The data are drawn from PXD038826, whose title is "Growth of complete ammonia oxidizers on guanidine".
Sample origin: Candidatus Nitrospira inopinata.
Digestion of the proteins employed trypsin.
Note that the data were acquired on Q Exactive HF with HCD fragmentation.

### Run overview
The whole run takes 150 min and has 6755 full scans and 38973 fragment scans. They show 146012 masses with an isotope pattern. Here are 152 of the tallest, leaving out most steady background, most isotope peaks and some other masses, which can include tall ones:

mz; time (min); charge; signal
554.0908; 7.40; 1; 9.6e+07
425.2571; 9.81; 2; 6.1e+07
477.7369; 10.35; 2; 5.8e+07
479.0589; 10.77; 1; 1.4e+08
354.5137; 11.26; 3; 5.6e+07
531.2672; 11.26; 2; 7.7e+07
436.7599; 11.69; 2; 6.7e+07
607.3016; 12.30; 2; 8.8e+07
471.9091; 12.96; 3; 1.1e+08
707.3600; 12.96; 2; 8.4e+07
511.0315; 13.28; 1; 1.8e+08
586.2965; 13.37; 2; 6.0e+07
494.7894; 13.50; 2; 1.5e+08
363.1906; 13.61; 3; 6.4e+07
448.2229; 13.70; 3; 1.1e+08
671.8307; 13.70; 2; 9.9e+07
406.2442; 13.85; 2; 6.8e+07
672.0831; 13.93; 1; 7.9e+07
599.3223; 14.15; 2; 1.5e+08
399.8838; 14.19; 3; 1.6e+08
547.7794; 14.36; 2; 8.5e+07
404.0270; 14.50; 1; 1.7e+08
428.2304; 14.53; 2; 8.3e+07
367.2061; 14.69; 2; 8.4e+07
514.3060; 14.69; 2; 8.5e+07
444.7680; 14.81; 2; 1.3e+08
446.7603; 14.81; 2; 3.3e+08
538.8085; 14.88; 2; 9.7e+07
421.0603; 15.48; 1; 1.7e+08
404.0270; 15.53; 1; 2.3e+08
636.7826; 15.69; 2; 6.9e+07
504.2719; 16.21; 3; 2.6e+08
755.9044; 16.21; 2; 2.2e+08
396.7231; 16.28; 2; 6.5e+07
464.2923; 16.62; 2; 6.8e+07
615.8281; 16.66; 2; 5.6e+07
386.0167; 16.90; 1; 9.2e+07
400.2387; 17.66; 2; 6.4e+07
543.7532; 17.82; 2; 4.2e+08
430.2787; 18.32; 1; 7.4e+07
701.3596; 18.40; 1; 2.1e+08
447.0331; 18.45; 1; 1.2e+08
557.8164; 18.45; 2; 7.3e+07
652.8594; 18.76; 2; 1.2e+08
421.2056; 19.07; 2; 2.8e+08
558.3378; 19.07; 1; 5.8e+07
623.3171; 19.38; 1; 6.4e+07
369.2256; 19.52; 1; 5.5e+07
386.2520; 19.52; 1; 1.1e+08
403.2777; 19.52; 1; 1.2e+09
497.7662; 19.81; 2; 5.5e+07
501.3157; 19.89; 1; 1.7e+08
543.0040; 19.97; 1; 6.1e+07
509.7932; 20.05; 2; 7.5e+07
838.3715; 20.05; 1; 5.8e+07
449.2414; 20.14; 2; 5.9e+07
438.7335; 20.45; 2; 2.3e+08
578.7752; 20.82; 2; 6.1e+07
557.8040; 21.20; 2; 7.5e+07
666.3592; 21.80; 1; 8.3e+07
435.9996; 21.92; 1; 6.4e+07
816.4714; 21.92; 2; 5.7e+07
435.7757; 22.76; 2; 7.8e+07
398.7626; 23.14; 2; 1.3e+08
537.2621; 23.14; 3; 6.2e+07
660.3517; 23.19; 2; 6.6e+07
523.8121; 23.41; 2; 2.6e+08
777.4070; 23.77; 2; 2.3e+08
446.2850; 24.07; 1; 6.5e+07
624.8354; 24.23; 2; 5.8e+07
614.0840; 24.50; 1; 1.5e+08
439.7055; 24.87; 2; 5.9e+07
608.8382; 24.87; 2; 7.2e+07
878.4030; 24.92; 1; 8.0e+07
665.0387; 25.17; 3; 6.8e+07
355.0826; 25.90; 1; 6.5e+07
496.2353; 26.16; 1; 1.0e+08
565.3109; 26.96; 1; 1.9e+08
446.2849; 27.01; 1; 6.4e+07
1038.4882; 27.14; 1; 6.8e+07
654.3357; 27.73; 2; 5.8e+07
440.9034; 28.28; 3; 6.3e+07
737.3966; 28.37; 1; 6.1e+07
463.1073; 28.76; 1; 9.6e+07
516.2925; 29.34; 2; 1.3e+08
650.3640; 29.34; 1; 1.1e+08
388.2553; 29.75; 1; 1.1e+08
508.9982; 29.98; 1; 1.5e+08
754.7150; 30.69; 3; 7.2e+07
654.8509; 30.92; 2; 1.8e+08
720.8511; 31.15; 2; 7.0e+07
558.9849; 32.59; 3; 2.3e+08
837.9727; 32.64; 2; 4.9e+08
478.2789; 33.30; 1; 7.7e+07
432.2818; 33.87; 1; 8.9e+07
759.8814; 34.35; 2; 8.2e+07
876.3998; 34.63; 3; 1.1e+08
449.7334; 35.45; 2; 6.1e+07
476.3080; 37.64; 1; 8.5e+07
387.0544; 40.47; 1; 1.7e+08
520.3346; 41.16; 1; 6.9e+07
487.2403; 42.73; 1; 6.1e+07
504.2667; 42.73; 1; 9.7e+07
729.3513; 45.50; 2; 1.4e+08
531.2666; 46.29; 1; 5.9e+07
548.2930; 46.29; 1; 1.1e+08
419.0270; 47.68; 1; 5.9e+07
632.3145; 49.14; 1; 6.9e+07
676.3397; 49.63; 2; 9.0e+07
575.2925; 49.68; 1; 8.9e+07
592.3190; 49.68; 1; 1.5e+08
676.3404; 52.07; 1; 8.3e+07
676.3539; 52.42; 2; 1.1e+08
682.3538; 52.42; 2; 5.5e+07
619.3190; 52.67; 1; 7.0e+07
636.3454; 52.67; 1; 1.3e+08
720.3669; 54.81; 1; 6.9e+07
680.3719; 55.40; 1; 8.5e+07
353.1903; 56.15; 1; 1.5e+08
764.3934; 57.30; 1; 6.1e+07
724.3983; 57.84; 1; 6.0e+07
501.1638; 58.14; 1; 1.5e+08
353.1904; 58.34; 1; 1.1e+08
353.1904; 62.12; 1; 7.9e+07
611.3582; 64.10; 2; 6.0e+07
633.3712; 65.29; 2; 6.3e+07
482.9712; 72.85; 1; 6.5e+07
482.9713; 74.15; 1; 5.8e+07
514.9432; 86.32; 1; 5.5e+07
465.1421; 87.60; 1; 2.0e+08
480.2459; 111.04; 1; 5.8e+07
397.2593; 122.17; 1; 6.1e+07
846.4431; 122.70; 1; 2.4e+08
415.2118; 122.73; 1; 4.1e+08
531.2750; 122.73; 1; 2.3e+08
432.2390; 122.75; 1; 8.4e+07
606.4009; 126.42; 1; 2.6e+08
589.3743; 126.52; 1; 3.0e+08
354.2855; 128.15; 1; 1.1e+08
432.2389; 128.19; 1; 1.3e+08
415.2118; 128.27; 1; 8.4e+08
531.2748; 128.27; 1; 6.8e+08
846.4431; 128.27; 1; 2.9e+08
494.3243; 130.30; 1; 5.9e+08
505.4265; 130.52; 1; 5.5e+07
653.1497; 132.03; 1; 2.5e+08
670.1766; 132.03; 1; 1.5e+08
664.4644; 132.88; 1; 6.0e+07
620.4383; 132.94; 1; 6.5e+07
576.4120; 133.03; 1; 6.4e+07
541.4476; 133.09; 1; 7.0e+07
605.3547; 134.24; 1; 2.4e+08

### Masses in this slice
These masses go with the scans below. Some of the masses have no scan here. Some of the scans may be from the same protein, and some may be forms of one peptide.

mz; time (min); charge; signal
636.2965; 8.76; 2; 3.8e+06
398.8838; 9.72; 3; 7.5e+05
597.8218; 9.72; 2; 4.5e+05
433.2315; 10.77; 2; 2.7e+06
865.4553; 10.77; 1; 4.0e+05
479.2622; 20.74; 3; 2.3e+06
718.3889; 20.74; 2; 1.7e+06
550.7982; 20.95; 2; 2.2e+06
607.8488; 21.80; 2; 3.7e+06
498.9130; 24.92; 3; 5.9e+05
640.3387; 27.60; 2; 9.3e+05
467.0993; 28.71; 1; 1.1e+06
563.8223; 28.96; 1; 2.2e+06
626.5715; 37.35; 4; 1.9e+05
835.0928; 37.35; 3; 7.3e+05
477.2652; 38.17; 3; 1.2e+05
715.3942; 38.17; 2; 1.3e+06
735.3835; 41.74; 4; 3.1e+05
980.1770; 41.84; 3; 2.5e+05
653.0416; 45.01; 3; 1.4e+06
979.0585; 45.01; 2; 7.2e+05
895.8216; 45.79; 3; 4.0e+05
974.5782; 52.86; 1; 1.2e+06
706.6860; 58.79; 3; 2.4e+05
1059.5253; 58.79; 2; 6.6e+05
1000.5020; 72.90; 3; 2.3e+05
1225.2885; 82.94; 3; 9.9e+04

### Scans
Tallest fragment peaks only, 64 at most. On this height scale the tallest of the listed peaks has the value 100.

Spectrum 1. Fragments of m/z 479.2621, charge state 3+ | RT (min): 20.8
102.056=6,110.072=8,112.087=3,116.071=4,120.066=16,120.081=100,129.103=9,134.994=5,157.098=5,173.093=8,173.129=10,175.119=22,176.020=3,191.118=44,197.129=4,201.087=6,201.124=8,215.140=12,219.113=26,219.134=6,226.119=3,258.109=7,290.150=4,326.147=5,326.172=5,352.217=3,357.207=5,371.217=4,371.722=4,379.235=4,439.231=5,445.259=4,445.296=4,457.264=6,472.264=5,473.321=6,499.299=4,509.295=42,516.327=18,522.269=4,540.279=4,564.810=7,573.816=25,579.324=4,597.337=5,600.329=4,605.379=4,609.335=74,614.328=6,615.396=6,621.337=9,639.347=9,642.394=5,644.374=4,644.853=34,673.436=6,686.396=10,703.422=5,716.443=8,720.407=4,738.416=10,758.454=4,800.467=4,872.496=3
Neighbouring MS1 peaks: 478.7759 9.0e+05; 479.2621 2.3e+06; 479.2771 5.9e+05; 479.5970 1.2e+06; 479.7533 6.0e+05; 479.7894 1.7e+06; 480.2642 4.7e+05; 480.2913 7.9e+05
Call: FAAEGASVTITGRR [0.99]
Protein: 2-(R)-hydroxypropyl-CoM dehydrogenase (xecD, A0A0S4KPC8, Candidatus Nitrospira)
Interpreted peaks:
102.056 E immonium
112.087 R-NH3 immonium
120.081 F immonium
173.093 int(AE-CO)
173.129 int(VT-CO)
175.119 y1
191.118 a2
197.129 int(TI-H2O)
201.087 int(AE)
201.124 int(VT)
215.140 int(TI)
219.113 b2
258.109 int(AEG)
290.150 b3
352.217 y6^2
371.217 y3-NH3
472.264 y4-NH3
509.295 y10^2
564.810 y11-H2O^2
573.816 y11^2
600.329 y12-H2O^2
609.335 y12^2
644.853 y13^2
686.396 y6-NH3
703.422 y6
872.496 y8-NH3

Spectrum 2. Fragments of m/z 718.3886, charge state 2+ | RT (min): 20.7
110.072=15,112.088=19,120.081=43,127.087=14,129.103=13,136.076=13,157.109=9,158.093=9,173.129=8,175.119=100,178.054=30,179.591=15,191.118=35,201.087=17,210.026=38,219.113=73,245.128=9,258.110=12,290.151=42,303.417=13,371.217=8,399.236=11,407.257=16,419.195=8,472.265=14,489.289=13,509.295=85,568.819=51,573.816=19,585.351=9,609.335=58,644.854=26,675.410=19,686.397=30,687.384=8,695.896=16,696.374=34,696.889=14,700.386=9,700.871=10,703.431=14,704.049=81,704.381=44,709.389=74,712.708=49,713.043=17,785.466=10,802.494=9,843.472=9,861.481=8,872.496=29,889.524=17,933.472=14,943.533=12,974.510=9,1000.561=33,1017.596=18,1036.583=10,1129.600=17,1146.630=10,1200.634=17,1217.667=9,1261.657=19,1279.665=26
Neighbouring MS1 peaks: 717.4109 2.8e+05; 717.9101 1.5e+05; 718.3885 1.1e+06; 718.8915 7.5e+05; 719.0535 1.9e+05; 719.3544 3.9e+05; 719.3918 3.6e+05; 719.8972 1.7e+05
Same neutral mass as scan 1, in a different charge state and at about the same time. Shared peaks include that scan's b2, b3, y1, y10^2, y11^2, y12^2 and y13^2.
Call: FAAEGASVTITGRR [0.99]
Protein: 2-(R)-hydroxypropyl-CoM dehydrogenase (xecD, A0A0S4KPC8, Candidatus Nitrospira)
Interpreted peaks:
112.088 R-NH3 immonium
120.081 F immonium
157.109 y1-H2O
158.093 y1-NH3
175.119 y1
191.118 a2
201.087 int(AE)
219.113 b2
258.110 int(AEG)
290.151 b3
371.217 y3-NH3
419.195 b4
472.265 y4-NH3
489.289 y4
509.295 y10^2
573.816 y11^2
585.351 y5-NH3
609.335 y12^2
644.854 y13^2
686.397 y6-NH3
709.389 p-H2O^2
785.466 y7-NH3
802.494 y7
872.496 y8-NH3
889.524 y8
943.533 y9-NH3
1000.561 y10-NH3
1129.600 y11-NH3
1146.630 y11
1200.634 y12-NH3
1217.667 y12
1261.657 b13

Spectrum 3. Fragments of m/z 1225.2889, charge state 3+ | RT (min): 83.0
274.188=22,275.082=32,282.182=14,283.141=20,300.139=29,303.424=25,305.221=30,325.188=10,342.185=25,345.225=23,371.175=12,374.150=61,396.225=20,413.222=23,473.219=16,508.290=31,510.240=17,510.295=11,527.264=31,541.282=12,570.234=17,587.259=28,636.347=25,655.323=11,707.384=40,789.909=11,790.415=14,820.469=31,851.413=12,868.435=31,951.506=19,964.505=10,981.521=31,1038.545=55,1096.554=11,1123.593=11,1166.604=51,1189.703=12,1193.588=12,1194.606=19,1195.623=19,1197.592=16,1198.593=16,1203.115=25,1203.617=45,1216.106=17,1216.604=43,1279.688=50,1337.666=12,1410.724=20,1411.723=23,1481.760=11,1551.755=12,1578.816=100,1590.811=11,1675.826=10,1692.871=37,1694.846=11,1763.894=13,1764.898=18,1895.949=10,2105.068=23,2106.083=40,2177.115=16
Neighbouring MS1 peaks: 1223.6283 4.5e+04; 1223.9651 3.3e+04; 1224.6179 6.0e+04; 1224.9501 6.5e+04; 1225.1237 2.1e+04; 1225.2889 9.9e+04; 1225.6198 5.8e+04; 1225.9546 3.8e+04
Call: C(+57.02)NVVNPALIDTPMAAPLMANPAMLQSMLAQYAVR at M+2 [0.99]
Protein: 2-(R)-hydroxypropyl-CoM dehydrogenase (xecD, A0A0S4KPC8, Candidatus Nitrospira)
Interpreted peaks:
274.188 y2
275.082 b2
282.182 int(PAL)
283.141 int(NPA)
300.139 int(PMA)
342.185 int(PLM)
345.225 y3
371.175 int(PMAA)
374.150 b3
396.225 int(NPAL)
413.222 int(APLM)
473.219 b4
508.290 y4
510.295 int(PALID)
527.264 int(PLMAN)
541.282 int(PAMLQ)
570.234 b5-NH3
587.259 b5
636.347 y5
707.384 y6
789.909 y14^2
790.415 y14^2+i
820.469 y7
851.413 b8-NH3
868.435 b8
951.506 y8
964.505 b9-NH3
981.521 b9
1038.545 y9
1096.554 b10
1166.604 y10
1197.592 b11
1198.593 b11+i
1279.688 y11
1410.724 y12
1411.723 y12+i
1481.760 y13
1578.816 y14
1675.826 y15-NH3
1692.871 y15
1763.894 y16
1764.898 y16+i
2105.068 y19
2106.083 y19+i

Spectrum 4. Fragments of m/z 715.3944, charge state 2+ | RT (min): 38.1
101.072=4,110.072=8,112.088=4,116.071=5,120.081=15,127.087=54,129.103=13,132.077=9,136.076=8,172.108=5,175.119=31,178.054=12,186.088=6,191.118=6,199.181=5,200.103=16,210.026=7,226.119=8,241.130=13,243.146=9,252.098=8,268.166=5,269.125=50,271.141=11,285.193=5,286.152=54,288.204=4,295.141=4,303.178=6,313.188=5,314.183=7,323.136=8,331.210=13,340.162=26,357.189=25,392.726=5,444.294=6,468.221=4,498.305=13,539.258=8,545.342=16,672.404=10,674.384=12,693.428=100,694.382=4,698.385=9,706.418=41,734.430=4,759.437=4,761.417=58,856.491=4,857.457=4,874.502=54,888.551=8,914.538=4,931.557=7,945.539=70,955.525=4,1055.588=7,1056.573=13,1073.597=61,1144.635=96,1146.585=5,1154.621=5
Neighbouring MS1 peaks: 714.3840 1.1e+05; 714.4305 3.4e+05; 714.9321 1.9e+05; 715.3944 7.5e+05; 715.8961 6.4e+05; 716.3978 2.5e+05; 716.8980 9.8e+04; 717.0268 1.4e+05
Call: NK(+43.01)AQALSETLGVR [0.85]
Protein: 26 kDa periplasmic immunogenic protein (NITINOP_3316, A0A0S4KY84, Candidatus Nitrospira)
Interpreted peaks:
101.072 Q immonium
112.088 R-NH3 immonium
172.108 int(AQ-CO)
175.119 y1
200.103 int(AQ)
243.146 int(K(+43.01)A)
269.125 b2-NH3
271.141 int(AQA)
286.152 b2
313.188 int(QAL)
314.183 y3-NH3
331.210 y3
340.162 b3-NH3
357.189 b3
444.294 y4
468.221 b4-NH3
539.258 b5-NH3
545.342 y5
674.384 y6
761.417 y7
856.491 y8-H2O
874.502 y8
945.539 y9
1055.588 y10-H2O
1056.573 y10-NH3
1073.597 y10
1144.635 y11

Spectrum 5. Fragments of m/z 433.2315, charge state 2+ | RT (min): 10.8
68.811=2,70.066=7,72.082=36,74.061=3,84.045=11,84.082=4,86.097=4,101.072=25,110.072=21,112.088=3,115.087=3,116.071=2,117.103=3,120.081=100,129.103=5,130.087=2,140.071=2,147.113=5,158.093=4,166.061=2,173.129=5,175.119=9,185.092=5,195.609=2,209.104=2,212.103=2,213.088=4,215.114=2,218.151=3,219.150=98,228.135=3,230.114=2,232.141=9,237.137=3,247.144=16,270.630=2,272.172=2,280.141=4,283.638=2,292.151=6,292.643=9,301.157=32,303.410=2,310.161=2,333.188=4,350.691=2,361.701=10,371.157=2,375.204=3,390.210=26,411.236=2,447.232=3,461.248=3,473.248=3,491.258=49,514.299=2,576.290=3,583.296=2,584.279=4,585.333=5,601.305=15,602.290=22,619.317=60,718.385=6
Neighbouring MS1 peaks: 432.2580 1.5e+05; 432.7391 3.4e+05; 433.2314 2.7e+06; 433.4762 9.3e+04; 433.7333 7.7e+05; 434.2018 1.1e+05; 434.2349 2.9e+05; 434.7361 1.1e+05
Call: FVQTGTGR [0.99]
Protein: PEP-CTERM protein-sorting domain-containing protein (NITINOP_2069, A0A0S4KRF3, Candidatus Nitrospira)
Interpreted peaks:
72.082 V immonium
74.061 T immonium
84.045 Q-NH3 immonium
101.072 Q immonium
112.088 R-NH3 immonium
120.081 F immonium
158.093 y1-NH3
175.119 y1
195.609 y4^2
212.103 int(QT-H2O)
215.114 y2-NH3
219.150 a2
228.135 int(VQ)
230.114 int(QT)
232.141 y2
247.144 b2
301.157 y6-H2O^2
310.161 y6^2
333.188 y3
350.691 y7-H2O^2
375.204 b3
390.210 y4
473.248 y5-H2O
491.258 y5
601.305 y6-H2O
602.290 y6-NH3
619.317 y6
718.385 y7

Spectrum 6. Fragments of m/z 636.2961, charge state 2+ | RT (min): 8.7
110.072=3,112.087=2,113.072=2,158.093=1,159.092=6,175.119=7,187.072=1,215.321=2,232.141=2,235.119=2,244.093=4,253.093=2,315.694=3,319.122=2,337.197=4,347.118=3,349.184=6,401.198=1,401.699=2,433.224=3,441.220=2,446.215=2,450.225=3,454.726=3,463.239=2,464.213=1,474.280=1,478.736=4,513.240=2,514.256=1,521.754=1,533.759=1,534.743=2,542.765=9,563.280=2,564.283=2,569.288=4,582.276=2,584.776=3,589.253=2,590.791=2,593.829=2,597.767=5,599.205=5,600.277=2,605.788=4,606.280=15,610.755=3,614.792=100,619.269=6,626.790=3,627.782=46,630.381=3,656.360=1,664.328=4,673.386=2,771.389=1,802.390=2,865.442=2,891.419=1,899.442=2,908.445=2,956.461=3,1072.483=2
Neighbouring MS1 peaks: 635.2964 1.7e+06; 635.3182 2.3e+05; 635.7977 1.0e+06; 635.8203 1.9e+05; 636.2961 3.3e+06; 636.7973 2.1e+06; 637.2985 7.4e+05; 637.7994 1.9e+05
Call: WC(+57.02)HDRNK(+43.01)GR [0.45]
Protein: Uncharacterized protein (NITINOP_1296, A0A0S4KR89, Candidatus Nitrospira), if the peptide is right
Interpreted peaks:
110.072 H immonium
112.087 R-NH3 immonium
158.093 y1-NH3
159.092 W immonium
175.119 y1
232.141 y2
319.122 a2
337.197 y5^2
347.118 b2
454.726 y7-NH3^2
463.239 y7^2
534.743 y8-NH3^2
599.205 b4
627.782 p-NH3^2
656.360 y5-NH3
673.386 y5
771.389 y6-NH3
908.445 y7-NH3

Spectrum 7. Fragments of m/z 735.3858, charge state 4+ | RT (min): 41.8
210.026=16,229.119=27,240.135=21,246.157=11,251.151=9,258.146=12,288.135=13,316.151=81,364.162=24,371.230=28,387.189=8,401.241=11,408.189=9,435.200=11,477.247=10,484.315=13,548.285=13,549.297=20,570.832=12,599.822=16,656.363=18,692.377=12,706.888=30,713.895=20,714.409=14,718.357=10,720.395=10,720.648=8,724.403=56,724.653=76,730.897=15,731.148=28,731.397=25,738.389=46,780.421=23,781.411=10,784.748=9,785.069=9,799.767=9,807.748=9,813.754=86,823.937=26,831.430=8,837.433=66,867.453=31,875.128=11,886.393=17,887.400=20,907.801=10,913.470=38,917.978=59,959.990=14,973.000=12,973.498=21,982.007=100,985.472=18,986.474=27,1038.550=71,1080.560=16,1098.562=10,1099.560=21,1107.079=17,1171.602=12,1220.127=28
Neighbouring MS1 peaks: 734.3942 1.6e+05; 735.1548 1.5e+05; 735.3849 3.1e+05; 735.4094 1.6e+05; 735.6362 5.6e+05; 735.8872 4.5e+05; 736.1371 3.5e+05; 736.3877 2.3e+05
Call: SLDIAPEHIQTSSFTITPQYRPSPPR [0.99]
Protein: 26 kDa periplasmic immunogenic protein (NITINOP_3316, A0A0S4KY84, Candidatus Nitrospira)
Interpreted peaks:
229.119 int(LD)
251.151 int(HI)
316.151 b3
364.162 int(PEH)
435.200 int(APEH)
477.247 int(PEHI)
549.297 y9^2
599.822 y10^2
656.363 y11^2
706.888 y12^2
738.389 y19^3
780.421 y13^2
813.754 y21^3
823.937 y14^2
837.433 y22^3
867.453 y15^2
875.128 y23^3
913.470 y24^3
917.978 y16^2
973.000 y17-H2O^2
973.498 y17-NH3^2
982.007 y17^2
1038.550 y18^2
1080.560 y9-NH3
1098.562 y19-NH3^2
1107.079 y19^2
1171.602 y20^2
1220.127 y21^2

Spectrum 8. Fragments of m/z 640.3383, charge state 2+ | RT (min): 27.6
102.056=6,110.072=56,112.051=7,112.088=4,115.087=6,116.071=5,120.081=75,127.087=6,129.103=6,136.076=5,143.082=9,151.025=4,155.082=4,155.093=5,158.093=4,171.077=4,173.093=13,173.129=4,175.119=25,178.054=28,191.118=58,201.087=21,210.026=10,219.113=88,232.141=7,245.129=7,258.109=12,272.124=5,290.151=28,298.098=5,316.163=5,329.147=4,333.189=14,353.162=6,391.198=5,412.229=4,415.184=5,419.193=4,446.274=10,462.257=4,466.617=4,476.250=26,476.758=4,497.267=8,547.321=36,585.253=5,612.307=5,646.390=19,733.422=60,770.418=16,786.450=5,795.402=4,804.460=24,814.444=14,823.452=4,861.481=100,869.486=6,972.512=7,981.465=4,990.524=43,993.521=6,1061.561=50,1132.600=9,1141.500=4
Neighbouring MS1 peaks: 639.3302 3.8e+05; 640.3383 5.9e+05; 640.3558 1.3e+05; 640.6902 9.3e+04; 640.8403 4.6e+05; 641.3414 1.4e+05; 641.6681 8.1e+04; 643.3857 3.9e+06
Compared with scan 2, this peptide measures about 156.10 Da lighter. Shared peaks include that scan's b2, b3, b4 and y1. Shifted by that mass: that scan's y4 to 333.189 (y3 here), y7 to 646.390 (y6 here), y8 to 733.422 (y7 here), y11 to 990.524 (y10 here), y12 to 1061.561 (y11 here).
Call: FAAEGASVTITGR [0.99]
Protein: 2-(R)-hydroxypropyl-CoM dehydrogenase (xecD, A0A0S4KPC8, Candidatus Nitrospira)
Interpreted peaks:
102.056 E immonium
112.088 R-NH3 immonium
115.087 int(AA-CO)
120.081 F immonium
143.082 int(AA)
158.093 y1-NH3
173.093 int(AE-CO)
175.119 y1
191.118 a2
201.087 int(AE)
219.113 b2
232.141 y2
258.109 int(AEG)
272.124 int(AAE)
290.151 b3
316.163 y3-NH3
329.147 int(AAEG)
333.189 y3
391.198 a4
419.193 b4
446.274 y4
547.321 y5
646.390 y6
733.422 y7
786.450 y8-H2O
804.460 y8
861.481 y9
972.512 y10-H2O
990.524 y10
1061.561 y11
1132.600 y12

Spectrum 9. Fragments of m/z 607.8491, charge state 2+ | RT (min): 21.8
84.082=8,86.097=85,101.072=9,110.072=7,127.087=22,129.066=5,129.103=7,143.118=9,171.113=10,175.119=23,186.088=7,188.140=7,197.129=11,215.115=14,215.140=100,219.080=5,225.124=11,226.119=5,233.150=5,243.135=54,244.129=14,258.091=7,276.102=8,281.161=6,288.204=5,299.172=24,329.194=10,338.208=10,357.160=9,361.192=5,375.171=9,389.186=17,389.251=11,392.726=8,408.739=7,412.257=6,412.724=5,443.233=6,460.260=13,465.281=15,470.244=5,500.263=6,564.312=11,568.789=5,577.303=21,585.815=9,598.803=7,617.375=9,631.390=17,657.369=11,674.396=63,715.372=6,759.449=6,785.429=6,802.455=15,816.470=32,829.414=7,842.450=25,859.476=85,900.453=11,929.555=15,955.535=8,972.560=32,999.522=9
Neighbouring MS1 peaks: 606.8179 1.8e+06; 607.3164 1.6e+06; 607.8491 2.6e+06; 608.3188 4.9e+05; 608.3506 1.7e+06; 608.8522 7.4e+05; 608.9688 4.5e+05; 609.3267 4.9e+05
Call: EIIGQGGK(+43.01)TIR [0.90]
Protein: Polyribonucleotide nucleotidyltransferase (pnp, A0A0S4KMU0, Candidatus Nitrospira)
Interpreted peaks:
86.097 L/I immonium
101.072 Q immonium
143.118 int(IG-CO)
171.113 int(IG)
175.119 y1
186.088 int(GQ)
215.140 a2
225.124 b2-H2O
243.135 b2
288.204 y2
299.172 int(IGQ)
338.208 b3-H2O
389.251 y3
392.726 y7-H2O^2
412.257 int(IIGQ)
617.375 y5
657.369 y6-NH3
674.396 y6
785.429 y7-NH3
802.455 y7
842.450 y8-NH3
859.476 y8
955.535 y9-NH3
972.560 y9

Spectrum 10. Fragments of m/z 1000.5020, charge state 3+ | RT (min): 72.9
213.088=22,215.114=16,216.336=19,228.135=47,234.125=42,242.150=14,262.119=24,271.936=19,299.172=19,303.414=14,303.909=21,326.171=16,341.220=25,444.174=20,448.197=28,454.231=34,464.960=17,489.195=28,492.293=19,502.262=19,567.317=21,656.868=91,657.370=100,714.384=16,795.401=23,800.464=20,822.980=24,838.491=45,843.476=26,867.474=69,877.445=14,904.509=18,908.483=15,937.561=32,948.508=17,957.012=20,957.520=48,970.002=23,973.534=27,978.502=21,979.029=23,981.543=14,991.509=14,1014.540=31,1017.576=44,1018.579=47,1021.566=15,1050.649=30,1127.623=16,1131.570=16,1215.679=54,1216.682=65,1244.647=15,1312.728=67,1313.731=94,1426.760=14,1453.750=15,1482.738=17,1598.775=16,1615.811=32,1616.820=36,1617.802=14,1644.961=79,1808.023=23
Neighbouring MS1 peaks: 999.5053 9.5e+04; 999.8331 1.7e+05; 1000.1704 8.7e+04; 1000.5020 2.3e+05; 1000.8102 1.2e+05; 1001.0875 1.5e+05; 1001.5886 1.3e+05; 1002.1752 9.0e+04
Call: NFWTGTAYTQGTIENPPTPSELVGLFR at M+3 [0.45]; NFWTGTAYTQGTIEN(+0.98)PPTPSELVGLFR at M+2 [0.30]; NFWTGTAYTQ(+0.98)GTIENPPTPSELVGLFR at M+2 [0.10]
Protein: PEP-CTERM protein-sorting domain-containing protein (NITINOP_2069, A0A0S4KRF3, Candidatus Nitrospira)
Interpreted peaks for the leading candidate:
234.125 a2
262.119 b2
448.197 b3
492.293 y4
656.868 y12^2
657.370 y12^2+i
1017.576 y9
1018.579 y9+i
1215.679 y11
1216.682 y11+i
1312.728 y12
1313.731 y12+i
1426.760 y13

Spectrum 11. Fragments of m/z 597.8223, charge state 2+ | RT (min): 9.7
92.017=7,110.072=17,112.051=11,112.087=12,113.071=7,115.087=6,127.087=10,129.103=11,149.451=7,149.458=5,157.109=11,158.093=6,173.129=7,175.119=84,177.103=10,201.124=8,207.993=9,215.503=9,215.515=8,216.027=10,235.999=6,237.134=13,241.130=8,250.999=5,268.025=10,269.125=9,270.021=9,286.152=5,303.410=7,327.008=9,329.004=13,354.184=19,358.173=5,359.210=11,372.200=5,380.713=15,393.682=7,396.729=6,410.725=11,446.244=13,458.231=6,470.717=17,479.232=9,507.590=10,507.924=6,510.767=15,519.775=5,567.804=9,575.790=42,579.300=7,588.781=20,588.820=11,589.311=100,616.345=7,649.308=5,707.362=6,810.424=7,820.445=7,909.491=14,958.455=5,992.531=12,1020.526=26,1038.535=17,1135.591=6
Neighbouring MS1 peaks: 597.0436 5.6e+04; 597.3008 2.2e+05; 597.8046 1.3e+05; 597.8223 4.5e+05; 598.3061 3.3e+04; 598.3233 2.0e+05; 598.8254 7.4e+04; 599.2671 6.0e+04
Call: REVGHGALAER [0.99]
Protein: Polyribonucleotide nucleotidyltransferase (pnp, A0A0S4KMU0, Candidatus Nitrospira)
Interpreted peaks:
110.072 H immonium
112.087 R-NH3 immonium
157.109 y1-H2O
158.093 y1-NH3
175.119 y1
269.125 b2-NH3
286.152 b2
354.184 b7^2
358.173 y3-NH3
410.725 b8^2
446.244 b9^2
510.767 b10^2
519.775 y10^2
579.300 b5
588.820 p-H2O^2
589.311 p-NH3^2
616.345 y6
707.362 b7
810.424 y8
820.445 b8
909.491 y9
992.531 a10
1020.526 b10
1038.535 y10

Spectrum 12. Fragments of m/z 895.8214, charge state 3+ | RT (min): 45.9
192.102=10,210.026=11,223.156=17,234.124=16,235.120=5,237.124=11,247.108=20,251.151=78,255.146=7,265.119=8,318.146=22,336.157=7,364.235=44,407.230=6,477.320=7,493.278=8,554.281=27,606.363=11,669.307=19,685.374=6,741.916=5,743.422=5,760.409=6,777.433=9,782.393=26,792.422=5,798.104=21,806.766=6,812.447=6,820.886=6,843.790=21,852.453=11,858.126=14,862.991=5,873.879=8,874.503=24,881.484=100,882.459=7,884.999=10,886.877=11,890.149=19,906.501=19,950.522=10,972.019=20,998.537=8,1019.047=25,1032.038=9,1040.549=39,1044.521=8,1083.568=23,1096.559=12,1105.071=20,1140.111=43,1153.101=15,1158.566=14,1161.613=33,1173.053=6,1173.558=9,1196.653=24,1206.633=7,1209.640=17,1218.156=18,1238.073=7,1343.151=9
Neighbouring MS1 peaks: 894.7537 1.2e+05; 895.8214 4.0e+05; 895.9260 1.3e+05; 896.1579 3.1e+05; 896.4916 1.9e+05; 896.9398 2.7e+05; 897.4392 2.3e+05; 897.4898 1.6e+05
Call: IHILEHMSK(+43.01)ALSGARPNLSPFAPR [0.40]
Protein: Polyribonucleotide nucleotidyltransferase (pnp, A0A0S4KMU0, Candidatus Nitrospira), if the peptide is right
Interpreted peaks:
223.156 a2
251.151 b2
255.146 y2-NH3
364.235 b3
477.320 b4
493.278 int(HILE)
606.363 b5
685.374 y13^2
741.916 y14^2
743.422 b6
777.433 y15^2
858.126 y23^3
862.991 y16^2
890.149 p-NH3^3
906.501 y17^2
972.019 y18^2
998.537 y9
1032.038 y19-NH3^2
1040.549 y19^2
1096.559 y20-NH3^2
1105.071 y20^2
1153.101 y21-NH3^2
1161.613 y21^2
1209.640 y22-NH3^2
1218.156 y22^2

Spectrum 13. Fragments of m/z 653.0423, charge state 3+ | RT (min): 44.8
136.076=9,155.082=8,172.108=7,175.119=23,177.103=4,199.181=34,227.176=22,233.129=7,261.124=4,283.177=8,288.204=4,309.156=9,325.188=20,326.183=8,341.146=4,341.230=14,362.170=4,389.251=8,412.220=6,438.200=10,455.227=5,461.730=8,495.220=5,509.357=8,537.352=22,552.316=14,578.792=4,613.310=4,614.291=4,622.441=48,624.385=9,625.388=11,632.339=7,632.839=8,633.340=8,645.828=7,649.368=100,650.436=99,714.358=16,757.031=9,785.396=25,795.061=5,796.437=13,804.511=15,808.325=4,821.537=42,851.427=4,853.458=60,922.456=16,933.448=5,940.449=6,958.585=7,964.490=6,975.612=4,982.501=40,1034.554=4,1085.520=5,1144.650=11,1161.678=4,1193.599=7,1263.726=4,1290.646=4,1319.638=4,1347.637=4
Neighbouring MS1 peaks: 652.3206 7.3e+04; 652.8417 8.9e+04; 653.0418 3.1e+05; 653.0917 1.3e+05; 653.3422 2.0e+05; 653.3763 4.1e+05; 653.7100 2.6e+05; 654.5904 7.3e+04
Call: ALRPVIPGK(+43.01)EGFPYTLR [0.90]
Protein: Polyribonucleotide nucleotidyltransferase (pnp, A0A0S4KMU0, Candidatus Nitrospira)
Interpreted peaks:
136.076 Y immonium
155.082 int(PG)
175.119 y1
233.129 int(PY-CO)
261.124 int(PY)
288.204 y2
325.188 y5^2
326.183 int(PGK(+43.01))
341.230 b3
362.170 int(PYT)
389.251 y3
455.227 int(PGK(+43.01)E)
509.357 a5
537.352 b5
552.316 y4
622.441 a6
632.339 y5-NH3
645.828 y11-NH3^2
649.368 y5
650.436 b6
796.437 y6
804.511 b8
853.458 y7
958.585 b9-NH3
964.490 y8-H2O
975.612 b9
982.501 y8
1144.650 b11-NH3
1161.678 b11
1193.599 y10-NH3
1290.646 y11-NH3

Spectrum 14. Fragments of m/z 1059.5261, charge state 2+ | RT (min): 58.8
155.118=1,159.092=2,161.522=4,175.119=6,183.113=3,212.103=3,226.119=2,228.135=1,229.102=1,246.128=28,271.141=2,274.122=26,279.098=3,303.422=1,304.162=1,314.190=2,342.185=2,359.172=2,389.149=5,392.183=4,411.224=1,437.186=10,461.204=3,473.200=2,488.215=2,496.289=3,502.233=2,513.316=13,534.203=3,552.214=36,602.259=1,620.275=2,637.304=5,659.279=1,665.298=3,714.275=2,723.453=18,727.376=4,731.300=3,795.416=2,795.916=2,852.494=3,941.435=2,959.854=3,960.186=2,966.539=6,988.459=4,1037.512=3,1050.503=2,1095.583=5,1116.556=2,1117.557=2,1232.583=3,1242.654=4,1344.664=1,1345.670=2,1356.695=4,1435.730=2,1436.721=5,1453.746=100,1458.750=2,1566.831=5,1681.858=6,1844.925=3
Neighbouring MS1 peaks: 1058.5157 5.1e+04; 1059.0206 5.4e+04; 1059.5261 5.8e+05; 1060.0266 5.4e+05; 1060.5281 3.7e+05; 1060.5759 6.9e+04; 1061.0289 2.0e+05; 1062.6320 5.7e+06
Call: C(+57.02)LYDIPNFENEPLPQIR [0.99]
Protein: Uncharacterized protein (NITINOP_1296, A0A0S4KR89, Candidatus Nitrospira)
Interpreted peaks:
175.119 y1
212.103 int(PN)
226.119 int(PQ)
246.128 a2
274.122 b2
279.098 int(YD)
359.172 int(PNF)
392.183 int(LYD)
437.186 b3
488.215 int(PNFE)
496.289 y4-NH3
513.316 y4
534.203 b4-H2O
552.214 b4
602.259 int(PNFEN)
637.304 a5
665.298 b5
723.453 y6
727.376 y12^2
731.300 int(PNFENE)
852.494 y7
966.539 y8
1095.583 y9
1242.654 y10
1356.695 y11
1435.730 y12-H2O
1436.721 y12-NH3
1453.746 y12
1566.831 y13
1681.858 y14
1844.925 y15

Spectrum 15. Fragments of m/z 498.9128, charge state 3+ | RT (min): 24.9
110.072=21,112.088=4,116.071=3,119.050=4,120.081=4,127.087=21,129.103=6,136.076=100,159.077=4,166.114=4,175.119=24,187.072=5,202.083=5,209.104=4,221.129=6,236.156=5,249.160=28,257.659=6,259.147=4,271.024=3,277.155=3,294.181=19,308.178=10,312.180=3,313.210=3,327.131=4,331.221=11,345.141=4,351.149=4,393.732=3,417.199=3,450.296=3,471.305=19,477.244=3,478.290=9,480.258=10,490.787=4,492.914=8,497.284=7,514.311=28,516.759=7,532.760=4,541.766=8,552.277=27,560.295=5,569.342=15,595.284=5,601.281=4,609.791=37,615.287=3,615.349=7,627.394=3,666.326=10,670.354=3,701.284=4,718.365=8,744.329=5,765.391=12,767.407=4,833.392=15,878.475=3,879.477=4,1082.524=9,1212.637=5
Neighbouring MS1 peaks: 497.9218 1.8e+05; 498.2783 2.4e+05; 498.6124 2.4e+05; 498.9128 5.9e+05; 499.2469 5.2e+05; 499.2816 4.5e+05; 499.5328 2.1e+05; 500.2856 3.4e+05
Call: YLDAGTIEDADRR [0.99]
Protein: Phospholipase/carboxylesterase/thioesterase domain-containing protein (NITINOP_2182, A0A0S4KZJ7, Candidatus Nitrospira)
Interpreted peaks:
112.088 R-NH3 immonium
136.076 Y immonium
159.077 int(GT)
166.114 y2^2
175.119 y1
187.072 int(DA)
249.160 a2
259.147 y4^2
277.155 b2
313.210 y2-H2O
331.221 y2
345.141 int(DAGT)
492.914 p-H2O^3
516.759 y9^2
552.277 y10^2
601.281 y11-NH3^2
609.791 y11^2
615.287 y5-NH3
666.326 y12^2
744.329 y6-NH3

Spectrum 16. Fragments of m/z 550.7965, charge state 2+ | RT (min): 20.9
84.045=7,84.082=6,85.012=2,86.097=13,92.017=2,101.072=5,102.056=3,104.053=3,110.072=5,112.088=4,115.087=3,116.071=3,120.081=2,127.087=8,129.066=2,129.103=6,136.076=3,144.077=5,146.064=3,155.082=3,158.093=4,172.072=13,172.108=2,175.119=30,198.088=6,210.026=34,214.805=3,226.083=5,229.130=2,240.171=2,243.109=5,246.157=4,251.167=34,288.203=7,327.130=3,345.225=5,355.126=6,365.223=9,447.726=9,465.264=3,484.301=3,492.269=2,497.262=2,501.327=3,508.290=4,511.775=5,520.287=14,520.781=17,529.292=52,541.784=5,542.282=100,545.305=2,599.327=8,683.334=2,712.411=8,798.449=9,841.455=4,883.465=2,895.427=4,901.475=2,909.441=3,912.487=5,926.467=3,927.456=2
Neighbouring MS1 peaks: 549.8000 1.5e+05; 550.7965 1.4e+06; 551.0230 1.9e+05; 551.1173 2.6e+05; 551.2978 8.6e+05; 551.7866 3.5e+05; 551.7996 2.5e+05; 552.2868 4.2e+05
Call: (+43.01)-QAELDRVAR [0.90]
Protein: 2-(R)-hydroxypropyl-CoM dehydrogenase (xecD, A0A0S4KPC8, Candidatus Nitrospira)
Interpreted peaks:
84.045 E-H2O immonium
86.097 L/I immonium
101.072 Q immonium
102.056 E immonium
112.088 R-NH3 immonium
144.077 a1
158.093 y1-NH3
172.072 b1
175.119 y1
226.083 b2-NH3
229.130 y2-NH3
243.109 b2
246.157 y2
251.167 y4^2
345.225 y3
355.126 b3-NH3
365.223 y6^2
465.264 y8^2
484.301 y4-NH3
501.327 y4
541.784 p-H2O^2
542.282 p-NH3^2
599.327 y5-NH3
712.411 y6-NH3
841.455 y7-NH3
909.441 b8-NH3
912.487 y8-NH3
926.467 b8

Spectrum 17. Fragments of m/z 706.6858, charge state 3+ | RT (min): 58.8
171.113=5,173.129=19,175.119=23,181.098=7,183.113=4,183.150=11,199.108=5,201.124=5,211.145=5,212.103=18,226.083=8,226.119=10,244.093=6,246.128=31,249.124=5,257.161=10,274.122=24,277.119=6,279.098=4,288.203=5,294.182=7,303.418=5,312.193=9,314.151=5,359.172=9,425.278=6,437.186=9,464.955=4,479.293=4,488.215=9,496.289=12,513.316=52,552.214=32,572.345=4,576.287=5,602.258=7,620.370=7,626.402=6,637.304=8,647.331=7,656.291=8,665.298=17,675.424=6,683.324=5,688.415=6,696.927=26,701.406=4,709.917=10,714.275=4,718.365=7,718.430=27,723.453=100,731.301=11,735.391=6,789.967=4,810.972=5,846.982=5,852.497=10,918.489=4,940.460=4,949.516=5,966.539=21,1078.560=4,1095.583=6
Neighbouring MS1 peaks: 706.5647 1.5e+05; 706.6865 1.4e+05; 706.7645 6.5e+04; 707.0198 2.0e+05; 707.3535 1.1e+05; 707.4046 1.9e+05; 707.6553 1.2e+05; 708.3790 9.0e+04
Same neutral mass as scan 14, in a different charge state and at about the same time. Shared peaks include scan 14's b4, b5, y1, y4, y6, y7, y8 and y9.
Call: C(+57.02)LYDIPNFENEPLPQIR [0.99]
Protein: Uncharacterized protein (NITINOP_1296, A0A0S4KR89, Candidatus Nitrospira)
Interpreted peaks:
175.119 y1
183.150 int(IP-CO)
211.145 int(IP)
212.103 int(PN)
226.083 int(EN-H2O)
226.119 int(PQ)
244.093 int(EN)
246.128 a2
249.124 int(FE-CO)
257.161 y4^2
274.122 b2
277.119 int(FE)
279.098 int(YD)
288.203 y2
359.172 int(PNF)
437.186 b3
488.215 int(PNFE)
496.289 y4-NH3
513.316 y4
552.214 b4
602.258 int(PNFEN)
626.402 y5
637.304 a5
665.298 b5
718.365 y12-H2O^2
723.453 y6
731.301 int(PNFENE)
852.497 y7
949.516 y8-NH3
966.539 y8
1078.560 y9-NH3
1095.583 y9

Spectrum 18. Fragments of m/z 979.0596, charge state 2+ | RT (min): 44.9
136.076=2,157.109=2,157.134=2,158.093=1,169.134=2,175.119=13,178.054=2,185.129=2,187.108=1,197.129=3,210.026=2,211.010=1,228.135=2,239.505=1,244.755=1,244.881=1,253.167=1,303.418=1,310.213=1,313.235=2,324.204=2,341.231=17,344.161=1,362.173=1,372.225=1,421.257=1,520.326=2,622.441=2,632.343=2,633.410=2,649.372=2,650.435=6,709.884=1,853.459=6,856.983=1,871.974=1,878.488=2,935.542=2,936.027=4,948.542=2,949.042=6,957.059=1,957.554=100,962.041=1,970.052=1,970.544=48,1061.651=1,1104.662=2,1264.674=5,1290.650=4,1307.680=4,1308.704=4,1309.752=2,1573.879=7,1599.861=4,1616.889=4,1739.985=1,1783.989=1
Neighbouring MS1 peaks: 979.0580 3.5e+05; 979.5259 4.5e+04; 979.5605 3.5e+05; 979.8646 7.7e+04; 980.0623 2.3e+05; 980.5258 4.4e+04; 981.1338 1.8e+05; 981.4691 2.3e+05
Call: ALRPVIPGK(+43.01)EGFPYTLR [0.40]
Protein: Polyribonucleotide nucleotidyltransferase (pnp, A0A0S4KMU0, Candidatus Nitrospira), if the peptide is right
Interpreted peaks:
136.076 Y immonium
157.109 y1-H2O
157.134 a2
158.093 y1-NH3
169.134 int(PV-CO)
175.119 y1
185.129 b2
197.129 int(PV)
310.213 int(PVI)
313.235 a3
324.204 b3-NH3
341.231 b3
344.161 int(PYT-H2O)
362.173 int(PYT)
372.225 y3-NH3
421.257 b4-NH3
520.326 b5-NH3
622.441 a6
632.343 y5-NH3
633.410 b6-NH3
649.372 y5
650.435 b6
853.459 y7
878.488 y15-NH3^2
970.052 p-H2O^2
970.544 p-NH3^2
1104.662 b10
1290.650 y11-NH3
1307.680 y11
1599.861 y14-NH3
1616.889 y14

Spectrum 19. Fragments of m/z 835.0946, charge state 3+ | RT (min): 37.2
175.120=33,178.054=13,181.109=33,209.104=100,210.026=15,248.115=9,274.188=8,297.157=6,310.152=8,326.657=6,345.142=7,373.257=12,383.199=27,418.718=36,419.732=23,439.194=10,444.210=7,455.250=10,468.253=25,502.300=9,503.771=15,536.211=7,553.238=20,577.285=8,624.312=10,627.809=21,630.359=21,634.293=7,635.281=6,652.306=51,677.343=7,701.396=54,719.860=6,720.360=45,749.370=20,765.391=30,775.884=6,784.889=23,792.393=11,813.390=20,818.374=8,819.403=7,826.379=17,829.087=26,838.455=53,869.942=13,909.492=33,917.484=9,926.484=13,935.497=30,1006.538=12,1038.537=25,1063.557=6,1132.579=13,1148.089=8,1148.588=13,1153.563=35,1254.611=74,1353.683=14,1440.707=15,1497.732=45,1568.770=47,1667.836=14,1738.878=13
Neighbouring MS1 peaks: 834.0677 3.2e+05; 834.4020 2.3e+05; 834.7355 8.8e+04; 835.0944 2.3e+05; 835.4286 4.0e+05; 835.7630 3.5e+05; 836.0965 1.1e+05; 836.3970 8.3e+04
Call: HATENVLAVAGSVTDEAHAQEVVR [0.99]
Protein: 2-(R)-hydroxypropyl-CoM dehydrogenase (xecD, A0A0S4KPC8, Candidatus Nitrospira)
Interpreted peaks:
175.120 y1
181.109 a2
209.104 b2
274.188 y2
310.152 b3
326.657 b6^2
345.142 int(TEN)
373.257 y3
383.199 b7^2
418.718 b8^2
419.732 y7^2
439.194 b4
444.210 int(TENV)
455.250 y8^2
468.253 b9^2
502.300 y4
503.771 b10^2
536.211 b5-NH3
553.238 b5
577.285 y10^2
624.312 a6
627.809 y11^2
630.359 y5
634.293 b6-H2O
635.281 b6-NH3
652.306 b6
677.343 y12^2
701.396 y6
749.370 y14^2
765.391 b7
775.884 y15-H2O^2
784.889 y15^2
819.403 b8-NH3
829.087 p-H2O^3
838.455 y7
869.942 y17^2
909.492 y8
917.484 b9-H2O
926.484 y18^2
935.497 b9
1006.538 b10
1038.537 y9
1063.557 b11
1132.579 b12-H2O
1148.089 y22^2
1148.588 y22^2+i
1153.563 y10
1254.611 y11
1353.683 y12
1440.707 y13
1497.732 y14
1568.770 y15
1667.836 y16
1738.878 y17

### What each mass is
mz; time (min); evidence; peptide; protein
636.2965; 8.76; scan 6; WC(+57.02)HDRNK(+43.01)GR (only a guess); Uncharacterized protein (A0A0S4KR89), if the peptide is right
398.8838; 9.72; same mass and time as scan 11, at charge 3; REVGHGALAER; pnp
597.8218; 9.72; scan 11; REVGHGALAER; pnp
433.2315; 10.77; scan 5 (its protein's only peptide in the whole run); FVQTGTGR; PEP-CTERM protein-sorting domain-containing protein (A0A0S4KRF3) (rests on one peptide)
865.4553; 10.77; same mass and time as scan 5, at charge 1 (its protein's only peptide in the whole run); FVQTGTGR; PEP-CTERM protein-sorting domain-containing protein (A0A0S4KRF3) (rests on one peptide)
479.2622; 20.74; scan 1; FAAEGASVTITGRR; xecD
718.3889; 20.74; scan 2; FAAEGASVTITGRR; xecD
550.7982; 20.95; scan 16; (+43.01)-QAELDRVAR; xecD
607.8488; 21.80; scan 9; EIIGQGGK(+43.01)TIR; pnp
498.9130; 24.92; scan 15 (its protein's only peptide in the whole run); YLDAGTIEDADRR; Phospholipase/carboxylesterase/thioesterase domain-containing protein (A0A0S4KZJ7) (rests on one peptide)
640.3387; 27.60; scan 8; FAAEGASVTITGR; xecD
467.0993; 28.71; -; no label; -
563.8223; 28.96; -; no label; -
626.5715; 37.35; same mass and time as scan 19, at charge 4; HATENVLAVAGSVTDEAHAQEVVR; xecD
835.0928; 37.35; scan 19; HATENVLAVAGSVTDEAHAQEVVR; xecD
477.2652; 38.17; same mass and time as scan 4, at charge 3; NK(+43.01)AQALSETLGVR; 26 kDa periplasmic immunogenic protein (A0A0S4KY84)
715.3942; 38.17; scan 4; NK(+43.01)AQALSETLGVR; 26 kDa periplasmic immunogenic protein (A0A0S4KY84)
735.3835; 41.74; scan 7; SLDIAPEHIQTSSFTITPQYRPSPPR; 26 kDa periplasmic immunogenic protein (A0A0S4KY84)
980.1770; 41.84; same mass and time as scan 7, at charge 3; SLDIAPEHIQTSSFTITPQYRPSPPR; 26 kDa periplasmic immunogenic protein (A0A0S4KY84)
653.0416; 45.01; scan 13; ALRPVIPGK(+43.01)EGFPYTLR; pnp
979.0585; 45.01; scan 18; ALRPVIPGK(+43.01)EGFPYTLR (only a guess); pnp, if the peptide is right
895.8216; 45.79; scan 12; IHILEHMSK(+43.01)ALSGARPNLSPFAPR (only a guess); pnp, if the peptide is right
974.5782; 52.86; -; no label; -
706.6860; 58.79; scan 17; C(+57.02)LYDIPNFENEPLPQIR; Uncharacterized protein (A0A0S4KR89)
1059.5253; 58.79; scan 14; C(+57.02)LYDIPNFENEPLPQIR; Uncharacterized protein (A0A0S4KR89)
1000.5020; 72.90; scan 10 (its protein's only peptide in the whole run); NFWTGTAYTQGTIENPPTPSELVGLFR at M+3 (uncertain); PEP-CTERM protein-sorting domain-containing protein (A0A0S4KRF3) (rests on one peptide)
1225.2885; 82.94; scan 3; C(+57.02)NVVNPALIDTPMAAPLMANPAMLQSMLAQYAVR at M+2; xecD

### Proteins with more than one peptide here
- Scans 1, 2, 3, 8, 16 and 19: 5 peptides of 2-(R)-hydroxypropyl-CoM dehydrogenase (xecD, A0A0S4KPC8, Candidatus Nitrospira). These scans cover residues 26-48, 52-75 and 181-214 of its 253 residues.
- Scans 4 and 7: 2 peptides of 26 kDa periplasmic immunogenic protein (NITINOP_3316, A0A0S4KY84, Candidatus Nitrospira). These scans cover residues 78-103 and 175-187 of its 243 residues.
- Scans 5 and 10: 2 peptides of PEP-CTERM protein-sorting domain-containing protein (NITINOP_2069, A0A0S4KRF3, Candidatus Nitrospira). These scans cover residues 64-98 of its 221 residues.
- Scans 9, 11 and 13: 3 peptides of Polyribonucleotide nucleotidyltransferase (pnp, A0A0S4KMU0, Candidatus Nitrospira). These scans cover residues 397-424 and 565-575 of its 703 residues. Scans 12 and 18 may belong here too.